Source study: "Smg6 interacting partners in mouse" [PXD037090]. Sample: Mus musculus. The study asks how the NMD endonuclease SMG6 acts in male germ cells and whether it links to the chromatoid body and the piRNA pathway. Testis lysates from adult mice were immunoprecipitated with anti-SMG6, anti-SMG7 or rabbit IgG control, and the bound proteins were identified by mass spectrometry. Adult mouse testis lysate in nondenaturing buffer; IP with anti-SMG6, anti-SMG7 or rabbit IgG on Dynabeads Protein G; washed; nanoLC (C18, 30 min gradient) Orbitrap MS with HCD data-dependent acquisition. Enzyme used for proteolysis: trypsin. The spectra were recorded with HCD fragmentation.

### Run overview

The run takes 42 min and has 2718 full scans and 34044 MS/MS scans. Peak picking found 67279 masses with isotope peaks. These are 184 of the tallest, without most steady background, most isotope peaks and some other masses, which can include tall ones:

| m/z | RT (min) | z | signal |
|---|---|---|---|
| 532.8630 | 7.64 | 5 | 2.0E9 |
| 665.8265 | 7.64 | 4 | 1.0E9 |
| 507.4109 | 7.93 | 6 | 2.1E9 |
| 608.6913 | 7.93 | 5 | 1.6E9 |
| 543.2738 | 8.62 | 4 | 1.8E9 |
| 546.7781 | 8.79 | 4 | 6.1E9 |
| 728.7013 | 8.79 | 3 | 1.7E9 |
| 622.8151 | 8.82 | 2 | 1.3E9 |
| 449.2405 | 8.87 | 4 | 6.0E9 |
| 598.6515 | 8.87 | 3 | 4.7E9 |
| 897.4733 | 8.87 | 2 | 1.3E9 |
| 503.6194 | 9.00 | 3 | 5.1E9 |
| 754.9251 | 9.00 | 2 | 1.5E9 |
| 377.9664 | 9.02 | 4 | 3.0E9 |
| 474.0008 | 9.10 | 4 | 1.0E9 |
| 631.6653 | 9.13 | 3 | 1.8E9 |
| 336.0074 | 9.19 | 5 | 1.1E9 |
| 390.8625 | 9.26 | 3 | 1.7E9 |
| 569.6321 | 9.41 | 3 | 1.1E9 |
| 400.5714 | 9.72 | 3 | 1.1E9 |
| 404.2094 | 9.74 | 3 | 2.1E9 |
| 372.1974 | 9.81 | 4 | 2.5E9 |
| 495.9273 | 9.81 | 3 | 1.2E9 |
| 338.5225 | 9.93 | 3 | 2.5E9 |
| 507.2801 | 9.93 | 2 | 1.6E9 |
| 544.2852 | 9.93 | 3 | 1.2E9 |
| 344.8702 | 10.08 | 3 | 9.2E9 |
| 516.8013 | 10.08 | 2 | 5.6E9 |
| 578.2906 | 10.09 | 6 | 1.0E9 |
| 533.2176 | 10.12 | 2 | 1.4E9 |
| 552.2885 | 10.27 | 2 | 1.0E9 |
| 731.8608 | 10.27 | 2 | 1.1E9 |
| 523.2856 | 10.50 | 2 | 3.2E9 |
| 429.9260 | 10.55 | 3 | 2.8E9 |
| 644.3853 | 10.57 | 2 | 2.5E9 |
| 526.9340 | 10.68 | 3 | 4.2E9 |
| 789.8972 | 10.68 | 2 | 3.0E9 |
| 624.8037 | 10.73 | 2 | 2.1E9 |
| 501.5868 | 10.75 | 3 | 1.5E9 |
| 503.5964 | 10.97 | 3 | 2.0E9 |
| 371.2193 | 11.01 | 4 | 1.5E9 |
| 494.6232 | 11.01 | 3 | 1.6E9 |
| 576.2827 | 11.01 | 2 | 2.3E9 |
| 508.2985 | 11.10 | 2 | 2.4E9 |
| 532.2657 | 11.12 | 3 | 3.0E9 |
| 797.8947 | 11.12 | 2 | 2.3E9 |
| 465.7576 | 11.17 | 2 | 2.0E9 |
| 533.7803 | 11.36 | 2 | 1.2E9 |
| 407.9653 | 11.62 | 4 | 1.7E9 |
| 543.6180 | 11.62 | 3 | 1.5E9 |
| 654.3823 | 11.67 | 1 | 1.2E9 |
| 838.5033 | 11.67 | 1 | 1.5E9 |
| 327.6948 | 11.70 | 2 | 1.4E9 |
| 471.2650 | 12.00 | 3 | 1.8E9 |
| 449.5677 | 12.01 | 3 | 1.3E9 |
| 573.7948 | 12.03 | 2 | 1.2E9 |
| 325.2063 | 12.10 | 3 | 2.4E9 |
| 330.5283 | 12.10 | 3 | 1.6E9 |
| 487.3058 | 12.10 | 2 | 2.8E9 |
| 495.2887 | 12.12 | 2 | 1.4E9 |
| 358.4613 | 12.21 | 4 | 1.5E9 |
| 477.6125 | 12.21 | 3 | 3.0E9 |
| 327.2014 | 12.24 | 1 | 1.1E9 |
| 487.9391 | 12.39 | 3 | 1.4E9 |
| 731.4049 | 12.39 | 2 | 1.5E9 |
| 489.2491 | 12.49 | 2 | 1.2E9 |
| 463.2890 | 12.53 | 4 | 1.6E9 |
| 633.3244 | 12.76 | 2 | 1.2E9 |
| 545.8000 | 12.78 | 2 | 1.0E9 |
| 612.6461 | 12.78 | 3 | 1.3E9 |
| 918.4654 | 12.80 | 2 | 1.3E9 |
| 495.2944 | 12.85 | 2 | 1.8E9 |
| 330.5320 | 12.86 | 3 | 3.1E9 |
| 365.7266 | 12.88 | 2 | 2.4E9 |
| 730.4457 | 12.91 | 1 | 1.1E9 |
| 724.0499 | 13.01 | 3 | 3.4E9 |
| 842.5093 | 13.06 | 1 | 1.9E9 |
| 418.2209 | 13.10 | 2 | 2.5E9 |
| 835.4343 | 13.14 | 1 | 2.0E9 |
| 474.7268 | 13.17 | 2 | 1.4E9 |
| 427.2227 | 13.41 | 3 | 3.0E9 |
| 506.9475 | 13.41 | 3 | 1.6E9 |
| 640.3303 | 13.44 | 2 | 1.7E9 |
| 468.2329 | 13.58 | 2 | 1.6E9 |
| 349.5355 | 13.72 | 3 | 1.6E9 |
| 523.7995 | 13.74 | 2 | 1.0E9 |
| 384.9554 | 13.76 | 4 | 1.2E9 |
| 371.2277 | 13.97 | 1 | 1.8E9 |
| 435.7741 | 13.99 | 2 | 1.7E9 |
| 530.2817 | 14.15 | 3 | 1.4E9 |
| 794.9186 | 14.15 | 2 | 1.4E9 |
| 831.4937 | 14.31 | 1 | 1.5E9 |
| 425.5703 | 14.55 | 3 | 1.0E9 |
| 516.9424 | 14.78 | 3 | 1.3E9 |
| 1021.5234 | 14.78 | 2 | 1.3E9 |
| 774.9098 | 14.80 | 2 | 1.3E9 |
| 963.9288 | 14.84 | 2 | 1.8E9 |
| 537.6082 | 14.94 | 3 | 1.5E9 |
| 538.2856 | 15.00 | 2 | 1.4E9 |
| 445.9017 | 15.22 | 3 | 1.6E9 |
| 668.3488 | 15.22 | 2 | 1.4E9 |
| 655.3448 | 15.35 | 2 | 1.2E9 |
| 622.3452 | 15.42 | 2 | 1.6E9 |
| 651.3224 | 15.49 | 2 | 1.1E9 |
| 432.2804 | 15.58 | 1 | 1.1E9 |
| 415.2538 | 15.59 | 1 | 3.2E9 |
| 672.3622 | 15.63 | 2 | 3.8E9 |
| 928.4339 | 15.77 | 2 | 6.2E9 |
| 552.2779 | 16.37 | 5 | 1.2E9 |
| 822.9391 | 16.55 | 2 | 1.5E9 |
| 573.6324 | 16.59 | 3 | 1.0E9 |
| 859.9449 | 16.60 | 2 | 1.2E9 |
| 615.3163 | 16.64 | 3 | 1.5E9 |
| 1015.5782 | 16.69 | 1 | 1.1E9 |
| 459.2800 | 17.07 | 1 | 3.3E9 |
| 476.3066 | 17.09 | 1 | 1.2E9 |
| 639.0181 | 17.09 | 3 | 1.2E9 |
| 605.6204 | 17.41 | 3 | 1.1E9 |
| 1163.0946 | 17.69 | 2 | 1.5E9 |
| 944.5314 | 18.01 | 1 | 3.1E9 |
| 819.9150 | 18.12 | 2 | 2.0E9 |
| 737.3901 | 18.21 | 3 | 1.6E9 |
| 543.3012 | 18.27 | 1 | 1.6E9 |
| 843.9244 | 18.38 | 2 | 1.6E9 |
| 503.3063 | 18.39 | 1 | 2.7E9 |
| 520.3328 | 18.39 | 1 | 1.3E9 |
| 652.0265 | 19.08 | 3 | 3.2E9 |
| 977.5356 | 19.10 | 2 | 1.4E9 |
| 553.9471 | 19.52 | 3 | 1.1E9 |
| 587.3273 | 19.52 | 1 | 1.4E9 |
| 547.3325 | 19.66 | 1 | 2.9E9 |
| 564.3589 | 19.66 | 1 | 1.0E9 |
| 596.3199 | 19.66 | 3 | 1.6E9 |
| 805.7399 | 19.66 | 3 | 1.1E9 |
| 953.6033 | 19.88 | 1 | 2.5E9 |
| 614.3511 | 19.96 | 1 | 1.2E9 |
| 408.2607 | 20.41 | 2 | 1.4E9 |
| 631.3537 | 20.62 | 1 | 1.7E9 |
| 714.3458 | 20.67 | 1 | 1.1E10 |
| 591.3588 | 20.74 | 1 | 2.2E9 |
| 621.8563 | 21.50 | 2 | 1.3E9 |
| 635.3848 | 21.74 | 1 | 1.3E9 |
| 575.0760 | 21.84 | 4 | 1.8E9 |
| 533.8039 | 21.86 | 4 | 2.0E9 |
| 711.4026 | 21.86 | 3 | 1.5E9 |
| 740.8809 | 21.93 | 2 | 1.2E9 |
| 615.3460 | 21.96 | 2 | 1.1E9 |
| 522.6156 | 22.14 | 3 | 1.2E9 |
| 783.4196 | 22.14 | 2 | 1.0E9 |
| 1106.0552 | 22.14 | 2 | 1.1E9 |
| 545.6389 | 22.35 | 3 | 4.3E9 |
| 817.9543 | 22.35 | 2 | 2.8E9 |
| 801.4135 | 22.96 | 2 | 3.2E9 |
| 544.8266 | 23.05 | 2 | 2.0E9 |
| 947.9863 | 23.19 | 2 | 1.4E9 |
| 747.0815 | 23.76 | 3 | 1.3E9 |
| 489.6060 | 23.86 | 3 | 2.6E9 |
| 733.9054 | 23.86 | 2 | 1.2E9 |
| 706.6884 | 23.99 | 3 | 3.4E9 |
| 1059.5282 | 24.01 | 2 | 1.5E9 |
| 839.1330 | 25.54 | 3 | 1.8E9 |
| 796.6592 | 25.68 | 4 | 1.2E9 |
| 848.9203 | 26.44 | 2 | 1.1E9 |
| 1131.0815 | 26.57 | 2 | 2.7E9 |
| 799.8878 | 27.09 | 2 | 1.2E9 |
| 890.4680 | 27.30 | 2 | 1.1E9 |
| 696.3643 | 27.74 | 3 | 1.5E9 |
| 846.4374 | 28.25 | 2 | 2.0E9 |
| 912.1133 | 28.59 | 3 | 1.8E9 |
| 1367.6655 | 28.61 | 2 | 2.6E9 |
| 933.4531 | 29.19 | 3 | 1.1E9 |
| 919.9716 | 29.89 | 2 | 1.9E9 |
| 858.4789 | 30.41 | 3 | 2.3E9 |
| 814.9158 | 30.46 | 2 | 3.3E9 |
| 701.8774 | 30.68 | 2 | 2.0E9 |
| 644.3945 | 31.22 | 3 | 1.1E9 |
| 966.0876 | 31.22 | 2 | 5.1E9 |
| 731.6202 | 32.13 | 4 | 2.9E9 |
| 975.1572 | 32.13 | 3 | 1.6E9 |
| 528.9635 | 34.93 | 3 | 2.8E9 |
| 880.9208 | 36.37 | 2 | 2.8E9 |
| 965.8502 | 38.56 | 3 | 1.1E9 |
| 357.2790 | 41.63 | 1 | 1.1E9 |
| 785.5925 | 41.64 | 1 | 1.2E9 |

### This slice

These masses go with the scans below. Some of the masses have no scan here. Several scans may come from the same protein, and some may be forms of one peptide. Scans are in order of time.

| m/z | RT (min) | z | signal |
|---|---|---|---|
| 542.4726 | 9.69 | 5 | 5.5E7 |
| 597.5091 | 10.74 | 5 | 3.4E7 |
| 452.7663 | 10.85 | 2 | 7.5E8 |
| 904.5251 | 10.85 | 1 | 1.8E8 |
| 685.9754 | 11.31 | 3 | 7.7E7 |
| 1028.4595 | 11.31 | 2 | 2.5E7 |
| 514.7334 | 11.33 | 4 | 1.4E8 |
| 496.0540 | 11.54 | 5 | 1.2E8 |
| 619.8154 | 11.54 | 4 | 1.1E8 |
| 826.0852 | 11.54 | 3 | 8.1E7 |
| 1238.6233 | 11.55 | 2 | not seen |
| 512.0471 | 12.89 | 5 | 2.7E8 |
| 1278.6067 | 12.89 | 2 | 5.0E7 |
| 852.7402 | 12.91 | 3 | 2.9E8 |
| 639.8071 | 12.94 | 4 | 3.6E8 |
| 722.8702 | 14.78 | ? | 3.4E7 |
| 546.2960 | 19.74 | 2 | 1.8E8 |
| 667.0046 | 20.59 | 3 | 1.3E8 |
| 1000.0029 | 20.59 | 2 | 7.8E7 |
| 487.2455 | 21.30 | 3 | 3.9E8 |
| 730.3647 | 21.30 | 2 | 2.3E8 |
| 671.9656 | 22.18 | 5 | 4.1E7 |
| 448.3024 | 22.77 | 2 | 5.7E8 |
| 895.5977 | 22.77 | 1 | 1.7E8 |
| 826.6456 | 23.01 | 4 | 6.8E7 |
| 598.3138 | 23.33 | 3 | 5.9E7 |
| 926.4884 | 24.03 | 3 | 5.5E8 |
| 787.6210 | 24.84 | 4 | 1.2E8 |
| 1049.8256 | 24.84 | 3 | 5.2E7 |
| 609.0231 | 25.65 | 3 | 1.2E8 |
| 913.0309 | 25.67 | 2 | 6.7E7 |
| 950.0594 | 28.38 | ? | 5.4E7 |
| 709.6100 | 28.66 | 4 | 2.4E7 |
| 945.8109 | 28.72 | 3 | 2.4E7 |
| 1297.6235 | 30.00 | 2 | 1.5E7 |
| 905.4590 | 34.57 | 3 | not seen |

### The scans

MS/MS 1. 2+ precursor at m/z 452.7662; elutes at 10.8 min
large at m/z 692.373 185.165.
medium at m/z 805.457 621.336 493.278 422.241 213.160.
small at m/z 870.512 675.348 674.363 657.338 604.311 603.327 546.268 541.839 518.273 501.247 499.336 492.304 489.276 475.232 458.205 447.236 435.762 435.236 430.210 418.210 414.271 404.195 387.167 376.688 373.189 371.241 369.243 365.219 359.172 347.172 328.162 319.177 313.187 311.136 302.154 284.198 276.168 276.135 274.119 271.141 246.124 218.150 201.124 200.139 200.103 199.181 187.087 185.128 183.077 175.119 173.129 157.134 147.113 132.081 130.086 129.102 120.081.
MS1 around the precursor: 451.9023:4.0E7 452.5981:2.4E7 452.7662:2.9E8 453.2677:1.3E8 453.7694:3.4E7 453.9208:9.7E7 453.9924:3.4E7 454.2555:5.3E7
What it could be:
1) VIAQAGFAK (99%)
Protein: Tudor domain-containing protein 6 (Tdrd6, P61407)
Fragment assignments: 692.37 (y7); 185.17 (a2); 213.16 (b2); 493.28 (y5); 805.46 (y8); 422.24 (y4); 621.34 (y6); 129.10 (y1-H2O); 604.31 (y6-NH3); 200.10 (internal AQ); 218.15 (y2); 365.22 (y3); 147.11 (y1); 347.17 (internal AGFA); 276.14 (internal AGF); 271.14 (internal AQA); 120.08 (imm. F); 675.35 (y7-NH3); 284.20 (b3); 328.16 (internal AQAG); 185.13 (internal IA); 157.13 (internal IA-CO); 130.09 (y1-NH3); 200.14 (y2-H2O); 313.19 (internal IAQ); 404.20 (internal QAGF); 201.12 (y2-NH3)

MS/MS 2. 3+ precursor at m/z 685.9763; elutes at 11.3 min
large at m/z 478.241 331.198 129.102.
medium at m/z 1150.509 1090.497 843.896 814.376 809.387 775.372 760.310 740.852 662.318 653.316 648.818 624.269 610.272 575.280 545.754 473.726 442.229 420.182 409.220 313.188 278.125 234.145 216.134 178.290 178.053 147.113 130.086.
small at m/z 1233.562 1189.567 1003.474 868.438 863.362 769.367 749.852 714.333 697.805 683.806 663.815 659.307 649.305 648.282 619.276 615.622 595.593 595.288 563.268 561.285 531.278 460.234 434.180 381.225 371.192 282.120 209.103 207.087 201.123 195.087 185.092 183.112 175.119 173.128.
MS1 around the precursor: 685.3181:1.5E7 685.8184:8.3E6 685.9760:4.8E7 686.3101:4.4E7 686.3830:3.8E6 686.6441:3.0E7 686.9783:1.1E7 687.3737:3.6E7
What it could be:
1) LSAHS[Phospho]PGHVSGHFMAEPSK (99%)
Protein: Tudor domain-containing protein 6 (Tdrd6, P61407)
Fragment assignments: 331.20 (y3); 129.10 (y1-H2O); 478.24 (b5-H3PO4); 653.32 (prec-H3PO4+++); 1090.50 (y10); 740.85 (y14++); 809.39 (y7); 147.11 (y1); 234.15 (y2); 662.32 (y6); 130.09 (y1-NH3); 313.19 (y3-H2O); 814.38 (b16-H3PO4++); 624.27 (b12++); 575.28 (b12-H3PO4++); 473.73 (y8++); 409.22 (b4); 843.90 (y16-H3PO4++); 545.75 (y10++); 216.13 (y2-H2O); 442.23 (y4-H2O); 648.82 (b13-H3PO4++); 531.28 (y5); 1003.47 (y9); 663.82 (y12++); 183.11 (b2-H2O); 714.33 (b14-H3PO4++); 697.81 (b13++); 749.85 (b15-H3PO4++); 595.29 (y11++); 185.09 (internal PS); 769.37 (b8-H3PO4); 434.18 (b8++); 173.13 (a2); 1189.57 (y11); 381.23 (a4); 868.44 (b9-H3PO4); 195.09 (internal GH); 648.28 (y18+++); 201.12 (b2); 282.12 (internal SGH); 209.10 (internal AH); 595.59 (y16+++); 863.36 (b16++)

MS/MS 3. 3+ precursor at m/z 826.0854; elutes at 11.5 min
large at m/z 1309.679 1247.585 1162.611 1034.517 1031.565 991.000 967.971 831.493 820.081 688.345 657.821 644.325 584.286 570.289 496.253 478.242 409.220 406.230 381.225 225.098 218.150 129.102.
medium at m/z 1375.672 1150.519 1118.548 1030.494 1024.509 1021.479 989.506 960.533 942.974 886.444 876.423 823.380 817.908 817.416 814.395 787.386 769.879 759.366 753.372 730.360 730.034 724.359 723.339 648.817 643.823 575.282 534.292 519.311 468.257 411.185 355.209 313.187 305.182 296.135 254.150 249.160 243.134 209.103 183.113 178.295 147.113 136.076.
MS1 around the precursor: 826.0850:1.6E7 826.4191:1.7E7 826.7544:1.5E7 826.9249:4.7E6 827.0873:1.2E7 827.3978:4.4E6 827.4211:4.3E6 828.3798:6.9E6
What it could be:
1) LSAHSPGHVSGHFMAEPSKITSAK (99%)
Protein: Tudor domain-containing protein 6 (Tdrd6, P61407)
Fragment assignments: 129.10 (y1-H2O); 831.49 (y8); 991.00 (y19++); 496.25 (b5); 1034.52 (y20++); 1162.61 (y11); 1031.57 (y10); 584.29 (b12++); 406.23 (y4); 381.23 (a4); 409.22 (b4); 657.82 (b13++); 478.24 (b5-H2O); 820.08 (prec-H2O+++); 1309.68 (y12); 225.10 (internal HS); 218.15 (y2); 823.38 (b16++); 305.18 (y3); 960.53 (y9); 313.19 (internal PSK); 296.14 (internal SAH); 723.34 (b14++); 209.10 (internal AH); 886.44 (b9); 254.15 (b3-H2O); 787.39 (b8); 147.11 (y1); 468.26 (a5); 1030.49 (b11); 519.31 (y5); 648.82 (b13-H2O++); 183.11 (b2-H2O)

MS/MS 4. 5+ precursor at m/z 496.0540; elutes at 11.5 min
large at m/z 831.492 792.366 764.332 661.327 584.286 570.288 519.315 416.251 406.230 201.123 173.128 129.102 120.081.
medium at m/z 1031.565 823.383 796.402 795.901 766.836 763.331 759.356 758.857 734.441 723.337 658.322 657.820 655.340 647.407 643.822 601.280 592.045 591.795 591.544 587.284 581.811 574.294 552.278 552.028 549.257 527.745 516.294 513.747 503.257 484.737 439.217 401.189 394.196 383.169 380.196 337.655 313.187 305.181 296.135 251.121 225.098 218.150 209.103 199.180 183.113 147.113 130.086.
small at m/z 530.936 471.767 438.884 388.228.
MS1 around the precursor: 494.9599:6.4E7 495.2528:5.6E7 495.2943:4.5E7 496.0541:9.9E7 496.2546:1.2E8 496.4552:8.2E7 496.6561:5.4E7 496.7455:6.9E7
The same neutral mass as scan 3, at another charge and at about the same time. The peaks in common include scan 3's b16++, y1, y2, y3, y4, y5, y8 and y10.
What it could be:
1) LSAHSPGHVSGHFMAEPSKITSAK (99%)
Protein: Tudor domain-containing protein 6 (Tdrd6, P61407)
Fragment assignments: 173.13 (a2); 129.10 (y1-H2O); 416.25 (y8++); 120.08 (imm. F); 406.23 (y4); 831.49 (y8); 201.12 (b2); 519.32 (y5); 584.29 (b12++); 147.11 (y1); 130.09 (y1-NH3); 296.14 (internal SAH); 209.10 (internal AH); 305.18 (y3); 218.15 (y2); 313.19 (internal PSK); 225.10 (internal HS); 394.20 (b8++); 823.38 (b16++); 1031.57 (y10); 549.26 (b16+++); 734.44 (y7); 796.40 (y15++ 13C); 581.81 (y11++); 723.34 (b14++); 647.41 (y6); 183.11 (b2-H2O); 516.29 (y10++); 759.36 (b15++ 13C); 439.22 (b13+++ 13C); 795.90 (y15++); 658.32 (b13++ 13C); 655.34 (y12++); 383.17 (internal SAHS); 657.82 (b13++); 758.86 (b15++); 530.94 (y15+++); 471.77 (y9-H2O++); 438.88 (b13+++)
Looks chimeric with: SLMSADNVR (2+, m/z 496.74): 388.23 (y3); 503.26 (y4); 574.29 (y5); 661.33 (y6); 792.37 (y7)

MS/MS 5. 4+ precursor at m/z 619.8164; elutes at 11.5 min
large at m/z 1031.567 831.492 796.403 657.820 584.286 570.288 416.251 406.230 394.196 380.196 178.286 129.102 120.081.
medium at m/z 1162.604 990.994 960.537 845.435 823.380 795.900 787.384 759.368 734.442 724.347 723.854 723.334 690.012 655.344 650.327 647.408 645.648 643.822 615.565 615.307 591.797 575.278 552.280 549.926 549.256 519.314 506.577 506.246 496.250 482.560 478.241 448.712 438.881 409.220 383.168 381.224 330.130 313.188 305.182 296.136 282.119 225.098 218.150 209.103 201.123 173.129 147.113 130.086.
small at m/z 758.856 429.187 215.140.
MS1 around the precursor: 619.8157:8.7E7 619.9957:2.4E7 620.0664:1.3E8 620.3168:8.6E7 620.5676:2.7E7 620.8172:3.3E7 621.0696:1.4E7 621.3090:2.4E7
The same neutral mass as scan 3, in a different charge state and at about the same time. The peaks in common include that scan's y3, y4, y5, y8, y9, y10, y11 and y19++.
What it could be:
1) LSAHSPGHVSGHFMAEPSKITSAK (99%)
Protein: Tudor domain-containing protein 6 (Tdrd6, P61407)
Fragment assignments: 831.49 (y8); 584.29 (b12++); 416.25 (y8++); 129.10 (y1-H2O); 120.08 (imm. F); 394.20 (b8++); 1031.57 (y10); 406.23 (y4); 796.40 (y15++ 13C); 657.82 (b13++); 823.38 (b16++); 147.11 (y1); 734.44 (y7); 519.31 (y5); 795.90 (y15++); 615.57 (prec-NH3++++); 506.58 (b15+++ 13C); 496.25 (b5); 130.09 (y1-NH3); 313.19 (internal PSK); 225.10 (internal HS); 787.38 (b8); 615.31 (prec-H2O++++); 409.22 (b4); 690.01 (y20+++); 296.14 (internal SAH); 960.54 (y9); 381.22 (a4); 482.56 (b14+++); 845.44 (y16++); 723.33 (b14++); 549.26 (b16+++); 209.10 (internal AH); 650.33 (b7); 478.24 (b5-H2O); 383.17 (internal SAHS); 173.13 (a2); 647.41 (y6); 438.88 (b13+++); 282.12 (internal SGH); 1162.60 (y11); 305.18 (y3); 575.28 (b12-H2O++); 506.25 (b15+++); 201.12 (b2); 218.15 (y2); 655.34 (y12++); 990.99 (y19++); 758.86 (b15++); 429.19 (internal SGHF); 215.14 (internal IT)

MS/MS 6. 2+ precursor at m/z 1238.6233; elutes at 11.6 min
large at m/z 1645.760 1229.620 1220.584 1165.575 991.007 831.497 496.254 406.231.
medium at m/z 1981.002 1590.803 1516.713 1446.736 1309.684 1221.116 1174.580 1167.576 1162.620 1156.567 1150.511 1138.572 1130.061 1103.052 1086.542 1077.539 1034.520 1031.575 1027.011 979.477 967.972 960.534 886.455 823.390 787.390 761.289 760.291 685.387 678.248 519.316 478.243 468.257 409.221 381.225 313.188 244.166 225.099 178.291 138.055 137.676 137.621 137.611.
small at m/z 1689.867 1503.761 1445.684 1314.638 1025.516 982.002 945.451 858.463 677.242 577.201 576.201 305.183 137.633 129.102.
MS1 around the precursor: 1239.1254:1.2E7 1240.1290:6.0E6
The same neutral mass as scan 4, at another charge and at about the same time. The peaks in common include that scan's b16++, y3, y4, y5, y8 and y10.
What it could be:
1) LSAHSPGHVSGHFMAEPSKITSAK (99%)
Protein: Tudor domain-containing protein 6 (Tdrd6, P61407)
Fragment assignments: 1229.62 (prec-H2O++); 831.50 (y8); 496.25 (b5); 1645.76 (b16); 991.01 (y19++); 406.23 (y4); 1165.58 (b23++); 1981.00 (y19); 1590.80 (y15); 886.46 (b9); 1034.52 (y20++); 409.22 (b4); 519.32 (y5); 478.24 (b5-H2O); 787.39 (b8); 1103.05 (y21++); 979.48 (b19++); 244.17 (a3); 1027.01 (b20-H2O++); 1156.57 (b23-H2O++); 1162.62 (y11); 1167.58 (b12); 381.23 (a4); 1446.74 (y13); 1031.58 (y10); 1138.57 (y22++); 468.26 (a5); 1086.54 (b21++); 1130.06 (b22++); 1309.68 (y12); 960.53 (y9); 1516.71 (b15); 313.19 (internal PSK); 823.39 (b16++); 225.10 (internal HS); 1077.54 (b21-H2O++); 1445.68 (b14); 982.00 (y19-H2O++); 1314.64 (b13); 129.10 (y1-H2O); 1503.76 (y14); 1025.52 (y20-H2O++); 305.18 (y3); 1689.87 (y16); 858.46 (a9)

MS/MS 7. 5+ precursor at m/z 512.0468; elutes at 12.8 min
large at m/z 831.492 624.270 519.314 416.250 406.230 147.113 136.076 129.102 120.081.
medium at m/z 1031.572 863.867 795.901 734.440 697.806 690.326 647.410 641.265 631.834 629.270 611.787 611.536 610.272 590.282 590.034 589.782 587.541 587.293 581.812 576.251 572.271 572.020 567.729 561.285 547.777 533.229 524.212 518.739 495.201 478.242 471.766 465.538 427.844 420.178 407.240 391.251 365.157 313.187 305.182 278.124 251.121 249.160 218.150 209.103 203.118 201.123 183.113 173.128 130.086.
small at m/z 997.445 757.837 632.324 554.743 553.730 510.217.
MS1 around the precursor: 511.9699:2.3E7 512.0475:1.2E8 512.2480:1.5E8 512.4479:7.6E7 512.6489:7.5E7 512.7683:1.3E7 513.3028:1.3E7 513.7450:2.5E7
Relative to scan 5, the neutral mass is about 79.96 Da heavier. The peaks in common include scan 5's y4, y5, y6, y7, y8, y8++, y10 and y15++. Shifted by that mass, divided by the ion's charge: that scan's b12++ to 624.27, b13++ to 697.81, b13+++ to 465.54.
What it could be:
1) LSAHS[Phospho]PGHVSGHFMAEPSKITSAK (90%)
2) LS[Phospho]AHSPGHVSGHFMAEPSKITSAK (5%)
Too few site-determining ions to place the modification firmly.
Protein: Tudor domain-containing protein 6 (Tdrd6, P61407)
Fragment assignments for the leading candidate: 129.10 (y1-H2O); 120.08 (imm. F); 416.25 (y8++); 831.49 (y8); 406.23 (y4); 519.31 (y5); 147.11 (y1); 624.27 (b12++); 173.13 (a2); 130.09 (y1-NH3); 305.18 (y3); 478.24 (b5-H3PO4); 581.81 (y11++); 201.12 (b2); 1031.57 (y10); 734.44 (y7); 795.90 (y15++); 313.19 (internal PSK); 218.15 (y2); 647.41 (y6); 209.10 (internal AH); 471.77 (y9-H2O++); 465.54 (b13+++); 183.11 (b2-H2O); 697.81 (b13++)

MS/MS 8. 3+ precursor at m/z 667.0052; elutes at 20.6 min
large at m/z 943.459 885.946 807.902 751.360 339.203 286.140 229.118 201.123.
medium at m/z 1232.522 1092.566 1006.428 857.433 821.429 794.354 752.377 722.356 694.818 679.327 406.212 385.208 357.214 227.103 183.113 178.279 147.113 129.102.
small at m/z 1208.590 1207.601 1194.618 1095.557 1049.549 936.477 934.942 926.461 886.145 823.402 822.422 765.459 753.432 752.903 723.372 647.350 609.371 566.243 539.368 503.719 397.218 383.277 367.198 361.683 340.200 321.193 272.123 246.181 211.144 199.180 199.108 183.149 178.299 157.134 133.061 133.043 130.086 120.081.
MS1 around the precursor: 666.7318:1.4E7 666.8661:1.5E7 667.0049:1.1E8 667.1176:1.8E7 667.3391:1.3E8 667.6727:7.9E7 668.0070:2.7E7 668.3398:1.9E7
What it could be:
1) LDGVILRPEPDDLC[Carbamidomethyl]C[Carbamidomethyl]VK (99%)
Protein: Tudor domain-containing protein 6 (Tdrd6, P61407)
Fragment assignments: 807.90 (y13++); 885.95 (y15++); 943.46 (y16++); 229.12 (b2); 751.36 (y12++); 286.14 (b3); 201.12 (a2); 129.10 (y1-H2O); 679.33 (y5); 357.21 (a4); 406.21 (y3); 147.11 (y1); 1006.43 (y8); 1232.52 (y10); 227.10 (internal PE); 857.43 (y14++); 694.82 (y11++); 385.21 (b4); 794.35 (y6); 133.04 (imm. C(cam)); 272.12 (internal DGV); 566.24 (y4); 383.28 (internal ILR); 934.94 (y16-NH3++); 246.18 (y2); 130.09 (y1-NH3); 367.20 (b4-H2O); 503.72 (y8++); 199.11 (internal PE-CO)

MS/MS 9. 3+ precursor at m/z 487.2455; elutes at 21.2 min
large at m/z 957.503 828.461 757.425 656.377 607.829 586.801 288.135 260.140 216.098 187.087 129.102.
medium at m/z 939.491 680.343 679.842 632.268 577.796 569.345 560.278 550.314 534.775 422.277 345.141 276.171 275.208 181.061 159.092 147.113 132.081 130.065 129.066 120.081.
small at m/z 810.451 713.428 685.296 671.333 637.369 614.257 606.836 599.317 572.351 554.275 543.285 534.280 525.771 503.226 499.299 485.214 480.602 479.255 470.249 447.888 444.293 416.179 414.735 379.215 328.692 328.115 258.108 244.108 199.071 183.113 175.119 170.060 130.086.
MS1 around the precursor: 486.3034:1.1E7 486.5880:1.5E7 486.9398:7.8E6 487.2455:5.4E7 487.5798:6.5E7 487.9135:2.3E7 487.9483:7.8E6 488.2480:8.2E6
What it could be:
1) TWSQEATSFFKK (99%)
Protein: Tudor domain-containing protein 6 (Tdrd6, P61407)
Fragment assignments: 260.14 (a2); 586.80 (y10++); 957.50 (y8); 288.14 (b2); 216.10 (internal SQ); 757.43 (y6); 656.38 (y5); 129.10 (y1-H2O); 828.46 (y7); 159.09 (imm. W); 534.78 (y9-NH3++); 345.14 (internal SQE); 275.21 (y2); 422.28 (y3); 147.11 (y1); 577.80 (y10-H2O++); 569.35 (y4); 276.17 (internal FK); 632.27 (b5); 680.34 (y11++ 13C); 120.08 (imm. F); 679.84 (y11++); 939.49 (y8-H2O); 534.28 (y9-H2O++); 671.33 (y11-NH3++); 130.09 (y1-NH3); 614.26 (b5-H2O); 328.69 (y5++); 379.22 (y6++); 414.74 (y7++); 258.11 (internal QE); 543.29 (y9++); 503.23 (b4); 416.18 (internal SQEA); 485.21 (b4-H2O); 470.25 (y8-H2O++); 685.30 (b6-H2O); 479.26 (y8++); 810.45 (y7-H2O)

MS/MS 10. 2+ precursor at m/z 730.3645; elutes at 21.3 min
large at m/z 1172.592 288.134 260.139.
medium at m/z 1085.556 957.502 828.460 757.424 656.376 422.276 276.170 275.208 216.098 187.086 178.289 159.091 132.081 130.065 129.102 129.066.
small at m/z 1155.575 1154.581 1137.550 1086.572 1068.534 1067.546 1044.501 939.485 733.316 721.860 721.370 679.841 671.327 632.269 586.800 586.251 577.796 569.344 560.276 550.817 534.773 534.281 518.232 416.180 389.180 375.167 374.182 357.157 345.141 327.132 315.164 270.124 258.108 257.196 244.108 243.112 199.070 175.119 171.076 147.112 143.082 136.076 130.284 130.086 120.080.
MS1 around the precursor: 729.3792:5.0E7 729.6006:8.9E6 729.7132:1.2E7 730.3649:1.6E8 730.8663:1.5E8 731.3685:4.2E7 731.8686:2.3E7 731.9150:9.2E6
Same neutral mass as scan 9, at another charge and at about the same time. Recurring here: scan 9's y3, y4, y5, y6, y7, y8, y10++ and y11++.
What it could be:
1) TWSQEATSFFKK (99%)
Protein: Tudor domain-containing protein 6 (Tdrd6, P61407)
Fragment assignments: 260.14 (a2); 1172.59 (y10); 288.13 (b2); 957.50 (y8); 828.46 (y7); 129.10 (y1-H2O); 757.42 (y6); 422.28 (y3); 275.21 (y2); 1085.56 (y9); 159.09 (imm. W); 276.17 (internal FK); 216.10 (internal SQ); 656.38 (y5); 147.11 (y1); 586.80 (y10++); 1068.53 (y9-NH3); 258.11 (internal QE); 569.34 (y4); 1155.58 (y10-NH3); 345.14 (internal SQE); 1154.58 (y10-H2O); 375.17 (b3); 120.08 (imm. F); 679.84 (y11++); 939.49 (y8-H2O); 534.77 (y9-NH3++); 534.28 (y9-H2O++); 357.16 (b3-H2O); 270.12 (b2-H2O); 130.09 (y1-NH3); 671.33 (y11-NH3++); 577.80 (y10-H2O++); 1067.55 (y9-H2O); 327.13 (internal SQE-H2O); 632.27 (b5); 257.20 (y2-H2O); 416.18 (internal SQEA)

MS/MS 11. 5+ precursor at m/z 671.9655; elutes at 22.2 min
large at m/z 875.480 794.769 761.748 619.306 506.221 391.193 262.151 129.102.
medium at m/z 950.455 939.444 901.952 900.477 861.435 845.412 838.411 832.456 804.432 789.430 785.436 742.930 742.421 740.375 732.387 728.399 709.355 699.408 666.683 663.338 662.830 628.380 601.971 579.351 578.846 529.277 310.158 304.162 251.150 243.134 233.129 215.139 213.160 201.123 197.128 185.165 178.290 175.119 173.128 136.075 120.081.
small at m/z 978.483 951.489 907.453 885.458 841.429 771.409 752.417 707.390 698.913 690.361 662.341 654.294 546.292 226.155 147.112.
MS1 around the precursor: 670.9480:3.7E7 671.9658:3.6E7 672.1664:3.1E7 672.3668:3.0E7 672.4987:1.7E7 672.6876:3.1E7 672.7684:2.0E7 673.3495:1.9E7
What it could be:
1) TVLHKELVVHVLDKQDHQYVIEILDESR (99%)
Protein: Tudor domain-containing protein 6 (Tdrd6, P61407)
Fragment assignments: 506.22 (y4); 619.31 (y5); 761.75 (b19+++); 794.77 (b20+++); 875.48 (b22+++); 391.19 (y3); 262.15 (y2); 185.17 (internal VL-CO); 732.39 (y6); 832.46 (b21+++); 213.16 (internal VL); 173.13 (a2); 579.35 (b10++ 13C); 628.38 (b11++); 201.12 (b2); 251.15 (internal LH); 578.85 (b10++); 136.08 (imm. Y); 861.44 (y7); 175.12 (y1); 215.14 (internal EL-CO); 310.16 (y5++); 243.13 (internal EL); 707.39 (b18+++)

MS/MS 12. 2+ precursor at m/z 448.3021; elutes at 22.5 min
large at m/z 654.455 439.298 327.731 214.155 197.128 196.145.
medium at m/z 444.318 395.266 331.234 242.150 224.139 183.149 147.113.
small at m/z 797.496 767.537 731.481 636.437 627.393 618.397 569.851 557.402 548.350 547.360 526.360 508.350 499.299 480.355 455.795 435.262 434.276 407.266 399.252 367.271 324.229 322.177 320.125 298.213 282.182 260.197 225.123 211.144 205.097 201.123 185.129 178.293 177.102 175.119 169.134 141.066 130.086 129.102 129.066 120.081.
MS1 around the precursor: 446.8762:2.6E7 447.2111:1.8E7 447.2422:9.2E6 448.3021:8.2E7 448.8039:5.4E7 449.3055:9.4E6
What it could be:
1) QLPILALK (99%)
Protein: Tudor domain-containing protein 6 (Tdrd6, P61407)
Fragment assignments: 654.46 (y6); 327.73 (y6++); 214.16 (a2); 439.30 (prec-H2O++); 395.27 (internal PILA); 444.32 (y4); 224.14 (b2-H2O); 183.15 (internal LP-CO); 331.23 (y3); 147.11 (y1); 242.15 (b2); 324.23 (internal LPI); 557.40 (y5); 508.35 (internal PILAL); 129.10 (y1-H2O); 211.14 (internal LP); 260.20 (y2); 618.40 (b6-H2O); 225.12 (b2-NH3); 130.09 (y1-NH3); 322.18 (b3-NH3); 547.36 (b5-H2O); 435.26 (b4-NH3); 434.28 (b4-H2O); 548.35 (b5-NH3); 298.21 (internal ILA); 731.48 (b7-H2O); 767.54 (y7); 185.13 (internal LA)

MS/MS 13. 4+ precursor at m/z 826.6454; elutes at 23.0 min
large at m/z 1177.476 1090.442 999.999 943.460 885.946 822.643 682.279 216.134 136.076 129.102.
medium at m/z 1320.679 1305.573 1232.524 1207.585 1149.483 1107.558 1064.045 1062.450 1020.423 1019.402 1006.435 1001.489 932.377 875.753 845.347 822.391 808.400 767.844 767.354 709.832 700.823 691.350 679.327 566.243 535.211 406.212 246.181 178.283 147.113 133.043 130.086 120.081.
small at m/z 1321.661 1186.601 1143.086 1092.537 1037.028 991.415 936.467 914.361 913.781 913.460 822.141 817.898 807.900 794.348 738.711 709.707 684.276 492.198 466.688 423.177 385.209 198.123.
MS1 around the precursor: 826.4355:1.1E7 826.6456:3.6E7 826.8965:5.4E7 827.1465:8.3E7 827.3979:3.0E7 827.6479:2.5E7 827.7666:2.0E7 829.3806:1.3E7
Compared with scan 8, this peptide measures about 1304.56 Da heavier. The peaks in common include scan 8's y4, y5, y6, y8, y10, y13++, y15++ and y16++.
What it could be:
1) RMC[Carbamidomethyl]SFYSSASKLDGVILRPEPDDLC[Carbamidomethyl]C[Carbamidomethyl]VK (99%)
Protein: Tudor domain-containing protein 6 (Tdrd6, P61407)
Fragment assignments: 129.10 (y1-H2O); 1000.00 (y17++); 943.46 (y16++); 682.28 (b5); 1177.48 (b10); 885.95 (y15++); 136.08 (imm. Y); 216.13 (internal SK); 1090.44 (b9); 822.64 (prec-NH3++++ 13C); 709.83 (b12++); 822.39 (prec-NH3++++); 679.33 (y5); 875.75 (b23+++); 845.35 (b6); 133.04 (imm. C(cam)); 1019.40 (b8); 1107.56 (y19++); 147.11 (y1); 767.35 (b13++); 932.38 (b7); 1062.45 (a9); 406.21 (y3); 1064.05 (y18++); 1232.52 (y10); 130.09 (y1-NH3); 1006.44 (y8); 700.82 (b12-H2O++); 1149.48 (a10); 808.40 (y13++ 13C); 246.18 (y2); 691.35 (b18+++); 1305.57 (b11); 566.24 (y4); 535.21 (b4); 120.08 (imm. F); 794.35 (y6); 822.14 (prec-H2O++++); 807.90 (y13++); 913.46 (b24+++); 198.12 (internal SK-H2O); 738.71 (y19+++); 423.18 (b6++); 1143.09 (y20++); 914.36 (b7-H2O); 385.21 (internal LDGV); 991.42 (a8); 1186.60 (y21++); 709.71 (y18+++); 466.69 (b7++)

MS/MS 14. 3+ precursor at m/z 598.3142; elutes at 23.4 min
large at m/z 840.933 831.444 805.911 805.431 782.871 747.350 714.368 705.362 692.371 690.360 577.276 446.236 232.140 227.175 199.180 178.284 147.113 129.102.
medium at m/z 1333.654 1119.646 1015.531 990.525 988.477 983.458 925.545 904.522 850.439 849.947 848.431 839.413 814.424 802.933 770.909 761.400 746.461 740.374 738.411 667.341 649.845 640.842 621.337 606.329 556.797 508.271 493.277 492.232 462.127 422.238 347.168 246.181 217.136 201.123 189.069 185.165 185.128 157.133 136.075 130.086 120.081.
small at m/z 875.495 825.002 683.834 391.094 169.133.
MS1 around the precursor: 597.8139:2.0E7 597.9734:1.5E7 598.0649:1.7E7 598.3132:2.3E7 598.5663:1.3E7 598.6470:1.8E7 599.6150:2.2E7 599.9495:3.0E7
Compared with scan 1, the neutral mass is about 888.40 Da heavier. The peaks in common include that scan's y1, y4, y5, y6 and y7.
What it could be:
1) MGEENISKVIAQAGFAK (99%)
Protein: Tudor domain-containing protein 6 (Tdrd6, P61407)
Fragment assignments: 831.44 (y16++); 692.37 (y7); 129.10 (y1-H2O); 147.11 (y1); 120.08 (imm. F); 493.28 (y5); 802.93 (y15++); 1119.65 (y11); 904.52 (y9); 738.41 (y14++); 189.07 (b2); 988.48 (b9); 201.12 (y2-NH3); 130.09 (y1-NH3); 621.34 (y6); 422.24 (y4)
Looks chimeric with: VLQHSLAHEPVSELSALMVDGR (4+, m/z 597.81): 232.14 (y2); 347.17 (y3); 446.24 (y4); 577.28 (y5); 690.36 (y6); 761.40 (y7); 848.43 (y8); 1015.53 (b9)

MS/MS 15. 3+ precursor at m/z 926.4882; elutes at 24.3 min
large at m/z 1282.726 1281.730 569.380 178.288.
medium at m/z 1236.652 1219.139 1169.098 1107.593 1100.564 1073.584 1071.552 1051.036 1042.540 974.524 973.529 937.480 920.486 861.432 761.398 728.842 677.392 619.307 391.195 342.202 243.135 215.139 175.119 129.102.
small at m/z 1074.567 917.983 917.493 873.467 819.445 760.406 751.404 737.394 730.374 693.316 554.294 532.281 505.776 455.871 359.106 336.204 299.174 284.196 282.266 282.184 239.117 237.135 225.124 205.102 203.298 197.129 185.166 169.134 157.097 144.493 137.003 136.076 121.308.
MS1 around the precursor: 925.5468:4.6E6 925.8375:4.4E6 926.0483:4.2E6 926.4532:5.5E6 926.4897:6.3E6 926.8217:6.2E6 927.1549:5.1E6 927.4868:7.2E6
Against scan 11, this peptide measures about 578.35 Da lighter. The peaks in common include scan 11's y1, y3, y5 and y7.
What it could be:
1) ELVVHVLDKQDHQYVIEILDESR (99%)
Protein: Tudor domain-containing protein 6 (Tdrd6, P61407)
Fragment assignments: 1100.56 (y18++); 243.14 (b2); 974.52 (y8); 1236.65 (y10); 215.14 (a2); 175.12 (y1); 391.20 (y3); 861.43 (y7); 1169.10 (y19++); 619.31 (y5); 1051.04 (y17++); 342.20 (b3); 1071.55 (b18-NH3++); 1073.58 (y9); 920.49 (prec-H2O+++); 677.39 (b6); 225.12 (b2-H2O); 336.20 (internal VVH); 136.08 (imm. Y)

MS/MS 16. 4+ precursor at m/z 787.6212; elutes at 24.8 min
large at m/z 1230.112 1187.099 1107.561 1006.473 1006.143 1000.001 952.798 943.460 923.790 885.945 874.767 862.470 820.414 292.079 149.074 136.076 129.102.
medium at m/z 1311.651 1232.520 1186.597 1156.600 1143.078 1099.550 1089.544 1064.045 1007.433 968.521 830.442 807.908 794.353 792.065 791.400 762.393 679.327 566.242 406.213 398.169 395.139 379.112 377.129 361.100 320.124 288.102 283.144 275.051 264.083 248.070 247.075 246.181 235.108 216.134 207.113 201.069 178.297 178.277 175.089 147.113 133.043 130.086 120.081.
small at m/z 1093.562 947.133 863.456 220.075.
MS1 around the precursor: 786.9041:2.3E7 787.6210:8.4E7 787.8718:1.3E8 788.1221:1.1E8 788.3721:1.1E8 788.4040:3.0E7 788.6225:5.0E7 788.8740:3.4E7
Relative to scan 13, this peptide measures about 156.10 Da lighter. Recurring here: that scan's y13++, y15++, y16++, y17++, y18++, y19++, y20++ and y21++. Moved by the same mass: that scan's b4 to 379.11 (b3 here).
What it could be:
1) MC[Carbamidomethyl]SFYSSASKLDGVILRPEPDDLC[Carbamidomethyl]C[Carbamidomethyl]VK (99%)
Protein: Tudor domain-containing protein 6 (Tdrd6, P61407)
Fragment assignments: 952.80 (y25+++); 1006.47 (y26+++ 13C); 129.10 (y1-H2O); 292.08 (b2); 943.46 (y16++); 874.77 (y23+++); 1000.00 (y17++); 885.95 (y15++); 820.41 (y22+++); 1006.14 (y26+++); 136.08 (imm. Y); 1107.56 (y19++); 1230.11 (y22++); 1187.10 (y21++ 13C); 923.79 (y24+++); 147.11 (y1); 207.11 (internal SF-CO); 679.33 (y5); 120.08 (imm. F); 133.04 (imm. C(cam)); 1064.05 (y18++); 264.08 (a2); 235.11 (internal SF); 377.13 (internal C[Carbamidomethyl]SF-H2O); 379.11 (b3); 395.14 (internal C[Carbamidomethyl]SF); 1232.52 (y10); 566.24 (y4); 794.35 (y6); 791.40 (y21+++); 248.07 (internal C[Carbamidomethyl]S); 807.91 (y13++); 1186.60 (y21++); 1143.08 (y20++); 398.17 (internal SFY); 216.13 (internal SK); 1311.65 (y23++); 246.18 (y2); 361.10 (b3-H2O); 762.39 (y20+++); 130.09 (y1-NH3); 406.21 (y3); 220.08 (internal C[Carbamidomethyl]S-CO)

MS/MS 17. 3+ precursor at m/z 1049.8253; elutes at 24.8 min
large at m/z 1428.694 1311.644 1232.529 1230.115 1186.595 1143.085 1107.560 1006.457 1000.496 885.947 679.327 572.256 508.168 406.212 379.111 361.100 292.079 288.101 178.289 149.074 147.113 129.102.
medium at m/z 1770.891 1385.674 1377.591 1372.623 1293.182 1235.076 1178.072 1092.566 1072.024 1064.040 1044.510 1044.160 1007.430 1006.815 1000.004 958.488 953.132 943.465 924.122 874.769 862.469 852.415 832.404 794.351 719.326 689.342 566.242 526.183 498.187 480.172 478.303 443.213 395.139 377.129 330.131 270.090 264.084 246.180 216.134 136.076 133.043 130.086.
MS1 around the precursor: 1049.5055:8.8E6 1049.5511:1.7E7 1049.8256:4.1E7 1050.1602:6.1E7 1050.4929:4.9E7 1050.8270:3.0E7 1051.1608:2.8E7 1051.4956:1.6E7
The same neutral mass as scan 16, at another charge and at about the same time. Recurring here: that scan's y16++, y17++, y18++, y19++, y20++, y21++, y22++ and y23++.
What it could be:
1) MC[Carbamidomethyl]SFYSSASKLDGVILRPEPDDLC[Carbamidomethyl]C[Carbamidomethyl]VK (99%)
Protein: Tudor domain-containing protein 6 (Tdrd6, P61407)
Fragment assignments: 292.08 (b2); 1230.12 (y22++); 379.11 (b3); 1311.64 (y23++); 1186.60 (y21++); 679.33 (y5); 361.10 (b3-H2O); 129.10 (y1-H2O); 1143.09 (y20++); 885.95 (y15++); 1428.69 (y25++); 508.17 (b4-H2O); 1107.56 (y19++); 147.11 (y1); 406.21 (y3); 1232.53 (y10); 794.35 (y6); 1000.00 (y17++); 133.04 (imm. C(cam)); 1235.08 (b22++); 566.24 (y4); 1770.89 (y15); 498.19 (a4); 395.14 (internal C[Carbamidomethyl]SF); 1064.04 (y18++); 264.08 (a2); 246.18 (y2); 1377.59 (b12); 136.08 (imm. Y); 216.13 (internal SK); 130.09 (y1-NH3); 1044.16 (prec-NH3+++); 377.13 (internal C[Carbamidomethyl]SF-H2O); 943.47 (y16++); 526.18 (b4)

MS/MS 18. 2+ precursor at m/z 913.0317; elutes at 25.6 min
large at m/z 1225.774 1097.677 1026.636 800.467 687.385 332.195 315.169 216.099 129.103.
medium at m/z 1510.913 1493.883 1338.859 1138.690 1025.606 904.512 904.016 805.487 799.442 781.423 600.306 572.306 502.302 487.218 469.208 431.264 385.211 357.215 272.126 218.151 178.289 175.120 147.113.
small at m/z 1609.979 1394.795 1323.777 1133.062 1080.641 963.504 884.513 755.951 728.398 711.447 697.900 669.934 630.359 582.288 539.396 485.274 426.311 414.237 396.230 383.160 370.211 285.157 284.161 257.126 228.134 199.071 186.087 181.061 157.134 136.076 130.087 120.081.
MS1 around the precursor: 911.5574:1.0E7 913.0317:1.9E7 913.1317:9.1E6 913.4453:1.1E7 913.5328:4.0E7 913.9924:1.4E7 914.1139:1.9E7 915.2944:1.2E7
What it could be:
1) SQVGDLKALILGQAVNAK (99%)
Protein: Tudor domain-containing protein 6 (Tdrd6, P61407)
Fragment assignments: 216.10 (b2); 1097.68 (y11); 800.47 (y8); 129.10 (y1-H2O); 332.20 (y3); 687.39 (y7); 315.17 (b3); 1026.64 (y10); 1225.77 (y12); 1025.61 (b10); 799.44 (b8); 487.22 (b5); 431.26 (y4); 218.15 (y2); 502.30 (y5); 1510.91 (y15); 1138.69 (b11); 600.31 (b6); 904.51 (prec-NH3++); 147.11 (y1); 272.13 (internal VGD); 781.42 (b8-H2O); 469.21 (b5-H2O); 357.22 (internal DLK); 805.49 (y16++); 1493.88 (b15); 1338.86 (y13); 385.21 (internal VGDL); 572.31 (a6); 1609.98 (y16); 414.24 (y4-NH3); 186.09 (internal GQ); 130.09 (y1-NH3); 426.31 (internal LKAL); 257.13 (internal GQA); 1080.64 (y11-NH3); 370.21 (internal LGQA); 755.95 (y15++); 485.27 (y5-NH3); 199.07 (b2-NH3); 697.90 (b14++); 228.13 (internal QV); 285.16 (internal QVG); 728.40 (b7); 1323.78 (b13); 669.93 (y13++); 630.36 (y6); 1394.80 (b14); 582.29 (b6-H2O)

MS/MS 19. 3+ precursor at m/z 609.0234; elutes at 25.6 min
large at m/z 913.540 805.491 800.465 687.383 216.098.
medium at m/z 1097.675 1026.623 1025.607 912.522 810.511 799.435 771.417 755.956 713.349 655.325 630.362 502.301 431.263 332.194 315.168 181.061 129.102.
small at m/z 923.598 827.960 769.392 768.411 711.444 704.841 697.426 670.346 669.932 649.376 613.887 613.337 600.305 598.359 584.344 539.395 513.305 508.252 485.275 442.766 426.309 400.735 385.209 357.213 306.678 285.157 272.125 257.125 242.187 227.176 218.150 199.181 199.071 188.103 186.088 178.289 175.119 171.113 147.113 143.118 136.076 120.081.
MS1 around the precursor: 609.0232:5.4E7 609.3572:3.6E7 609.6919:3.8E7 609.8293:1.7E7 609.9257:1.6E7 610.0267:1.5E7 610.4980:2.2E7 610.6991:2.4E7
Same neutral mass as scan 18, at another charge and at about the same time. The peaks in common include scan 18's y6, y7, y8, y10, y11, y13++, y15++ and y16++.
What it could be:
1) SQVGDLKALILGQAVNAK (99%)
Protein: Tudor domain-containing protein 6 (Tdrd6, P61407)
Fragment assignments: 216.10 (b2); 687.38 (y7); 800.47 (y8); 805.49 (y16++); 913.54 (y9); 912.52 (b9); 1025.61 (b10); 332.19 (y3); 129.10 (y1-H2O); 1026.62 (y10); 502.30 (y5); 755.96 (y15++); 315.17 (b3); 1097.68 (y11); 431.26 (y4); 799.44 (b8); 630.36 (y6); 598.36 (b12++); 199.07 (b2-NH3); 272.13 (internal VGD); 143.12 (internal LG-CO); 426.31 (internal LKAL); 147.11 (y1); 218.15 (y2); 199.18 (internal LI-CO); 485.28 (y5-NH3); 357.21 (internal DLK); 669.93 (y13++); 171.11 (internal LG); 513.31 (b10++); 613.34 (y6-NH3); 186.09 (internal GQ); 385.21 (internal VGDL); 600.31 (b6); 257.13 (internal GQA); 400.74 (y8++); 188.10 (a2); 670.35 (y7-NH3); 227.18 (internal LI); 242.19 (internal LK); 285.16 (internal QVG)

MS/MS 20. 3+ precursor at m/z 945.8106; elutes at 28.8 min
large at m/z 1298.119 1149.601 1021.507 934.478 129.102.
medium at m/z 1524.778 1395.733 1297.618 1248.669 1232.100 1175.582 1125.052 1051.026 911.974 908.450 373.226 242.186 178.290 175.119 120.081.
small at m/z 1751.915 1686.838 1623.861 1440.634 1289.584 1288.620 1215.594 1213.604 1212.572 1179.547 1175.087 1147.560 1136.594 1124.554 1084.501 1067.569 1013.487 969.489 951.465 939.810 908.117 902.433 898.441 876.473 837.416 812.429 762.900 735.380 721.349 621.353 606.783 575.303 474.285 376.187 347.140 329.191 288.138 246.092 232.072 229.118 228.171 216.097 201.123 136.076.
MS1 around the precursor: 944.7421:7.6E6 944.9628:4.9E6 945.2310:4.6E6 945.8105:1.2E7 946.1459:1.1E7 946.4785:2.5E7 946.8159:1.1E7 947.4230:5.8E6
What it could be:
1) LKMNTFYDAQVEFVKSPSEFWIR (99%)
Protein: Tudor domain-containing protein 6 (Tdrd6, P61407)
Fragment assignments: 1021.51 (y8); 934.48 (y7); 1149.60 (y9); 1298.12 (y21++ 13C); 242.19 (b2); 1297.62 (y21++); 1248.67 (y10); 120.08 (imm. F); 1051.03 (y17++); 1125.05 (y18++ 13C); 1524.78 (y12); 373.23 (b3); 1395.73 (y11); 1232.10 (y20++); 175.12 (y1); 1175.58 (y19++ 13C); 908.45 (y22+++ 13C); 911.97 (y15++); 136.08 (imm. Y); 621.35 (y4); 1175.09 (y19++); 1623.86 (y13); 969.49 (y16++); 1124.55 (y18++); 575.30 (y9++); 876.47 (y14++); 939.81 (prec-H2O+++); 246.09 (internal MN); 347.14 (internal MNT); 812.43 (y13++); 898.44 (b7); 1013.49 (b8); 1751.92 (y14); 1084.50 (b9); 606.78 (b10++); 229.12 (internal VE); 735.38 (b6); 228.17 (internal VK); 1288.62 (y21-H2O++); 201.12 (internal VE-CO); 1212.57 (b10); 216.10 (internal NT); 474.29 (y3); 762.90 (y12++); 376.19 (internal VEF); 908.12 (y22+++); 1686.84 (b14); 837.42 (y6); 951.47 (b16++)

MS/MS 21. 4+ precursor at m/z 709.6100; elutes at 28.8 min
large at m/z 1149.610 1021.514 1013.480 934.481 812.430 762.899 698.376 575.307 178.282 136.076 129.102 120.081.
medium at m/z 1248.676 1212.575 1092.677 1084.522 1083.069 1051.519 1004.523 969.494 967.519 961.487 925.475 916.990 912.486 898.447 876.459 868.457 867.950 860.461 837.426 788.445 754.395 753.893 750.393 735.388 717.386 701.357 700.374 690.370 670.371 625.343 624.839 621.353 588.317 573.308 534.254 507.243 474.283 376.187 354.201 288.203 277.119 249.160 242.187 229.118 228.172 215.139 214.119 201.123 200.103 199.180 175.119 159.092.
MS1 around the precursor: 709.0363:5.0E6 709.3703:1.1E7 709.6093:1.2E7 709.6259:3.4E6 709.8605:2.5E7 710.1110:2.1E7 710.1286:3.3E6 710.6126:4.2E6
Same neutral mass as scan 20, at another charge and at about the same time. The peaks in common include scan 20's y8, y9, y9++, y10, y12++, y13++, y14++ and y16++.
What it could be:
1) LKMNTFYDAQVEFVKSPSEFWIR (99%)
Protein: Tudor domain-containing protein 6 (Tdrd6, P61407)
Fragment assignments: 1021.51 (y8); 934.48 (y7); 136.08 (imm. Y); 762.90 (y12++); 120.08 (imm. F); 812.43 (y13++); 1149.61 (y9); 698.38 (y11++); 1013.48 (b8); 575.31 (y9++); 868.46 (y14-NH3++ 13C); 754.40 (y12-H2O++ 13C); 1212.58 (b10); 753.89 (y12-H2O++); 735.39 (b6); 867.95 (y14-NH3++); 175.12 (y1); 969.49 (y16++); 621.35 (y4); 876.46 (y14++); 376.19 (internal VEF); 625.34 (y10++ 13C); 1084.52 (b9); 277.12 (internal EF); 474.28 (y3); 507.24 (b8++); 229.12 (internal VE); 837.43 (y6); 228.17 (internal VK); 898.45 (b7); 588.32 (b5); 200.10 (internal AQ); 624.84 (y10++); 750.39 (y5); 159.09 (imm. W); 242.19 (b2); 201.12 (internal VE-CO); 1248.68 (y10); 288.20 (y2)

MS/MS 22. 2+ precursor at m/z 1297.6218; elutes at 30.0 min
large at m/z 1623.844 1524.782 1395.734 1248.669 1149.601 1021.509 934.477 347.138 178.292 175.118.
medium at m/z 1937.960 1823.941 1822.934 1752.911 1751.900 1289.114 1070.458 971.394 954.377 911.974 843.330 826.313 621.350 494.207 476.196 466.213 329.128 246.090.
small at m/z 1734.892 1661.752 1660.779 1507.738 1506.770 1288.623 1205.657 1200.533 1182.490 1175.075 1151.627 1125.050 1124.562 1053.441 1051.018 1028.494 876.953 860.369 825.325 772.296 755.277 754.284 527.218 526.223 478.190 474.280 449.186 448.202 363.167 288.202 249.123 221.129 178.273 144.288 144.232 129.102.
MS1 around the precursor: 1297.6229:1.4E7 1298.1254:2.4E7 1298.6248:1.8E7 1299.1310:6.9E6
Against scan 20, this peptide measures about 241.18 Da lighter. Recurring here: scan 20's y11, y12, y13, y14, y15++, y17++, y18++ and y19++. Moved by the same mass: scan 20's b6 to 494.21 (b4 here), b8 to 772.30 (b6 here), b9 to 843.33 (b7 here), b10 to 971.39 (b8 here).
What it could be:
1) MNTFYDAQVEFVKSPSEFWIR (99%)
Protein: Tudor domain-containing protein 6 (Tdrd6, P61407)
Fragment assignments: 1021.51 (y8); 1149.60 (y9); 934.48 (y7); 1524.78 (y12); 1395.73 (y11); 1623.84 (y13); 1248.67 (y10); 347.14 (b3); 175.12 (y1); 621.35 (y4); 1289.11 (prec-NH3++); 329.13 (b3-H2O); 246.09 (b2); 1752.91 (y14 13C); 911.97 (y15++); 476.20 (b4-H2O); 1823.94 (y15 13C); 1751.90 (y14); 826.31 (b7-NH3); 494.21 (b4); 1822.93 (y15); 1937.96 (y16); 843.33 (b7); 971.39 (b8); 466.21 (a4); 1070.46 (b9); 772.30 (b6); 1288.62 (prec-H2O++); 474.28 (y3); 1051.02 (y17++); 1506.77 (y12-H2O); 825.33 (b7-H2O); 1175.08 (y19++); 1053.44 (b9-NH3); 363.17 (internal NTF); 1734.89 (y14-NH3); 249.12 (internal TF); 1507.74 (y12-NH3); 754.28 (b6-H2O); 1660.78 (b14); 1124.56 (y18++); 478.19 (internal YDAQ); 221.13 (internal TF-CO); 755.28 (b6-NH3); 288.20 (y2)

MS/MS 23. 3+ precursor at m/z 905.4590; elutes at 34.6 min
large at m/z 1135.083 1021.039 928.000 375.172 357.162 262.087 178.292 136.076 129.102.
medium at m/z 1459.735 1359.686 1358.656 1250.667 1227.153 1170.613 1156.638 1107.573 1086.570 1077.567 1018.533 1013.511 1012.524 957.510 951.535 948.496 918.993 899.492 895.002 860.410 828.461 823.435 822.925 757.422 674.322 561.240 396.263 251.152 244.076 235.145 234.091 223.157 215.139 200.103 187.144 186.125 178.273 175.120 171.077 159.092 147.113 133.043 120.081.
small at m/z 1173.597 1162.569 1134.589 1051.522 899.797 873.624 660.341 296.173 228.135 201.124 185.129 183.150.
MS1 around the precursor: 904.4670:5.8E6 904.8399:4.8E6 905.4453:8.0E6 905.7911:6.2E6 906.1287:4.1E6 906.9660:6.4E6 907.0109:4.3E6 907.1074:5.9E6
Compared with scan 9, the neutral mass is about 1254.64 Da heavier. Shared peaks include scan 9's y1, y6, y7 and y8. Moved by the same mass, divided by the ion's charge: scan 9's y9++ to 1170.61 (y20++ here).
What it could be:
1) C[Carbamidomethyl]TLADIWPLGKTWSQEATSFFKK (99%)
Protein: Tudor domain-containing protein 6 (Tdrd6, P61407)
Fragment assignments: 928.00 (y16++); 1021.04 (y17++); 129.10 (y1-H2O); 375.17 (b3); 262.09 (b2); 1135.08 (y19++); 357.16 (b3-H2O); 1170.61 (y20++); 1227.15 (y21++); 120.08 (imm. F); 159.09 (imm. W); 561.24 (b5); 244.08 (b2-H2O); 234.09 (a2); 1459.74 (y12); 1012.52 (y17-NH3++); 186.13 (internal GK); 757.42 (y6); 1077.57 (y18++); 918.99 (y16-H2O++); 822.93 (y14++); 860.41 (b7); 828.46 (y7); 147.11 (y1); 957.51 (y8); 674.32 (b6); 396.26 (internal PLGK); 187.14 (internal TL-CO); 133.04 (a1); 215.14 (internal TL); 1358.66 (y11); 899.80 (prec-NH3+++); 185.13 (internal LA)

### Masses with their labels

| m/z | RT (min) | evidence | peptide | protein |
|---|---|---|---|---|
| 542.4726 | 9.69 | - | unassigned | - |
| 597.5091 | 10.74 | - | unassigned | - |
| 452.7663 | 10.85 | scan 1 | VIAQAGFAK | Tdrd6 |
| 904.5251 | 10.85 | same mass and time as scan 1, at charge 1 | VIAQAGFAK | Tdrd6 |
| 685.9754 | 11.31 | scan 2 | LSAHS[Phospho]PGHVSGHFMAEPSK | Tdrd6 |
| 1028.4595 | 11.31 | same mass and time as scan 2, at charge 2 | LSAHS[Phospho]PGHVSGHFMAEPSK | Tdrd6 |
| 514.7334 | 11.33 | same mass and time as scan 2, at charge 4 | LSAHS[Phospho]PGHVSGHFMAEPSK | Tdrd6 |
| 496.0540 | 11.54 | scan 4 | LSAHSPGHVSGHFMAEPSKITSAK | Tdrd6 |
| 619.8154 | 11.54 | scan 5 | LSAHSPGHVSGHFMAEPSKITSAK | Tdrd6 |
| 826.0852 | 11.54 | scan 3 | LSAHSPGHVSGHFMAEPSKITSAK | Tdrd6 |
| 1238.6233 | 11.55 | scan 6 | LSAHSPGHVSGHFMAEPSKITSAK | Tdrd6 |
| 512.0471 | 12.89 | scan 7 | LSAHS[Phospho]PGHVSGHFMAEPSKITSAK (site uncertain) | Tdrd6 |
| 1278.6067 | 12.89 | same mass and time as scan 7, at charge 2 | LSAHS[Phospho]PGHVSGHFMAEPSKITSAK (site uncertain) | Tdrd6 |
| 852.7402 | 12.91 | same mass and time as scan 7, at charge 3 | LSAHS[Phospho]PGHVSGHFMAEPSKITSAK (site uncertain) | Tdrd6 |
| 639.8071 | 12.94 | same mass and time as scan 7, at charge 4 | LSAHS[Phospho]PGHVSGHFMAEPSKITSAK (site uncertain) | Tdrd6 |
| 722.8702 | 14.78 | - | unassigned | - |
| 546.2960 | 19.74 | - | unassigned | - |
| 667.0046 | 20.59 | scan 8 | LDGVILRPEPDDLC[Carbamidomethyl]C[Carbamidomethyl]VK | Tdrd6 |
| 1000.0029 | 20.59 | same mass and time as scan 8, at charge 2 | LDGVILRPEPDDLC[Carbamidomethyl]C[Carbamidomethyl]VK | Tdrd6 |
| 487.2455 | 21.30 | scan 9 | TWSQEATSFFKK | Tdrd6 |
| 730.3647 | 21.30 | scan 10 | TWSQEATSFFKK | Tdrd6 |
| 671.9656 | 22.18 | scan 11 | TVLHKELVVHVLDKQDHQYVIEILDESR | Tdrd6 |
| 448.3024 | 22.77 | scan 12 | QLPILALK | Tdrd6 |
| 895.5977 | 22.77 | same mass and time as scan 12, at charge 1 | QLPILALK | Tdrd6 |
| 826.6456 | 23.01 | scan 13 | RMC[Carbamidomethyl]SFYSSASKLDGVILRPEPDDLC[Carbamidomethyl]C[Carbamidomethyl]VK | Tdrd6 |
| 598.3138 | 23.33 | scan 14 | MGEENISKVIAQAGFAK | Tdrd6 |
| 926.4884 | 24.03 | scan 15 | ELVVHVLDKQDHQYVIEILDESR | Tdrd6 |
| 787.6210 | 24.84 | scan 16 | MC[Carbamidomethyl]SFYSSASKLDGVILRPEPDDLC[Carbamidomethyl]C[Carbamidomethyl]VK | Tdrd6 |
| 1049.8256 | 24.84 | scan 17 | MC[Carbamidomethyl]SFYSSASKLDGVILRPEPDDLC[Carbamidomethyl]C[Carbamidomethyl]VK | Tdrd6 |
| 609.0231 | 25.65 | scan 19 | SQVGDLKALILGQAVNAK | Tdrd6 |
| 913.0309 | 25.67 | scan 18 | SQVGDLKALILGQAVNAK | Tdrd6 |
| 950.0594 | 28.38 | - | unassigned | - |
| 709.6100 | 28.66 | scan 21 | LKMNTFYDAQVEFVKSPSEFWIR | Tdrd6 |
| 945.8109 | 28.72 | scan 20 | LKMNTFYDAQVEFVKSPSEFWIR | Tdrd6 |
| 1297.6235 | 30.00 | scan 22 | MNTFYDAQVEFVKSPSEFWIR | Tdrd6 |
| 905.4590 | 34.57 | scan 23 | C[Carbamidomethyl]TLADIWPLGKTWSQEATSFFKK | Tdrd6 |

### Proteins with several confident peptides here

- Scans 1, 2, 3, 4, 5, 6, 7, 8, 9, 10, 11, 12, 13, 14, 15, 16, 17, 18, 19, 20, 21, 22 and 23: 15 peptides of Tudor domain-containing protein 6 (Tdrd6, P61407). These scans cover residues 390-407, 489-511, 525-552, 598-673 and 685-708 of its 2134 residues.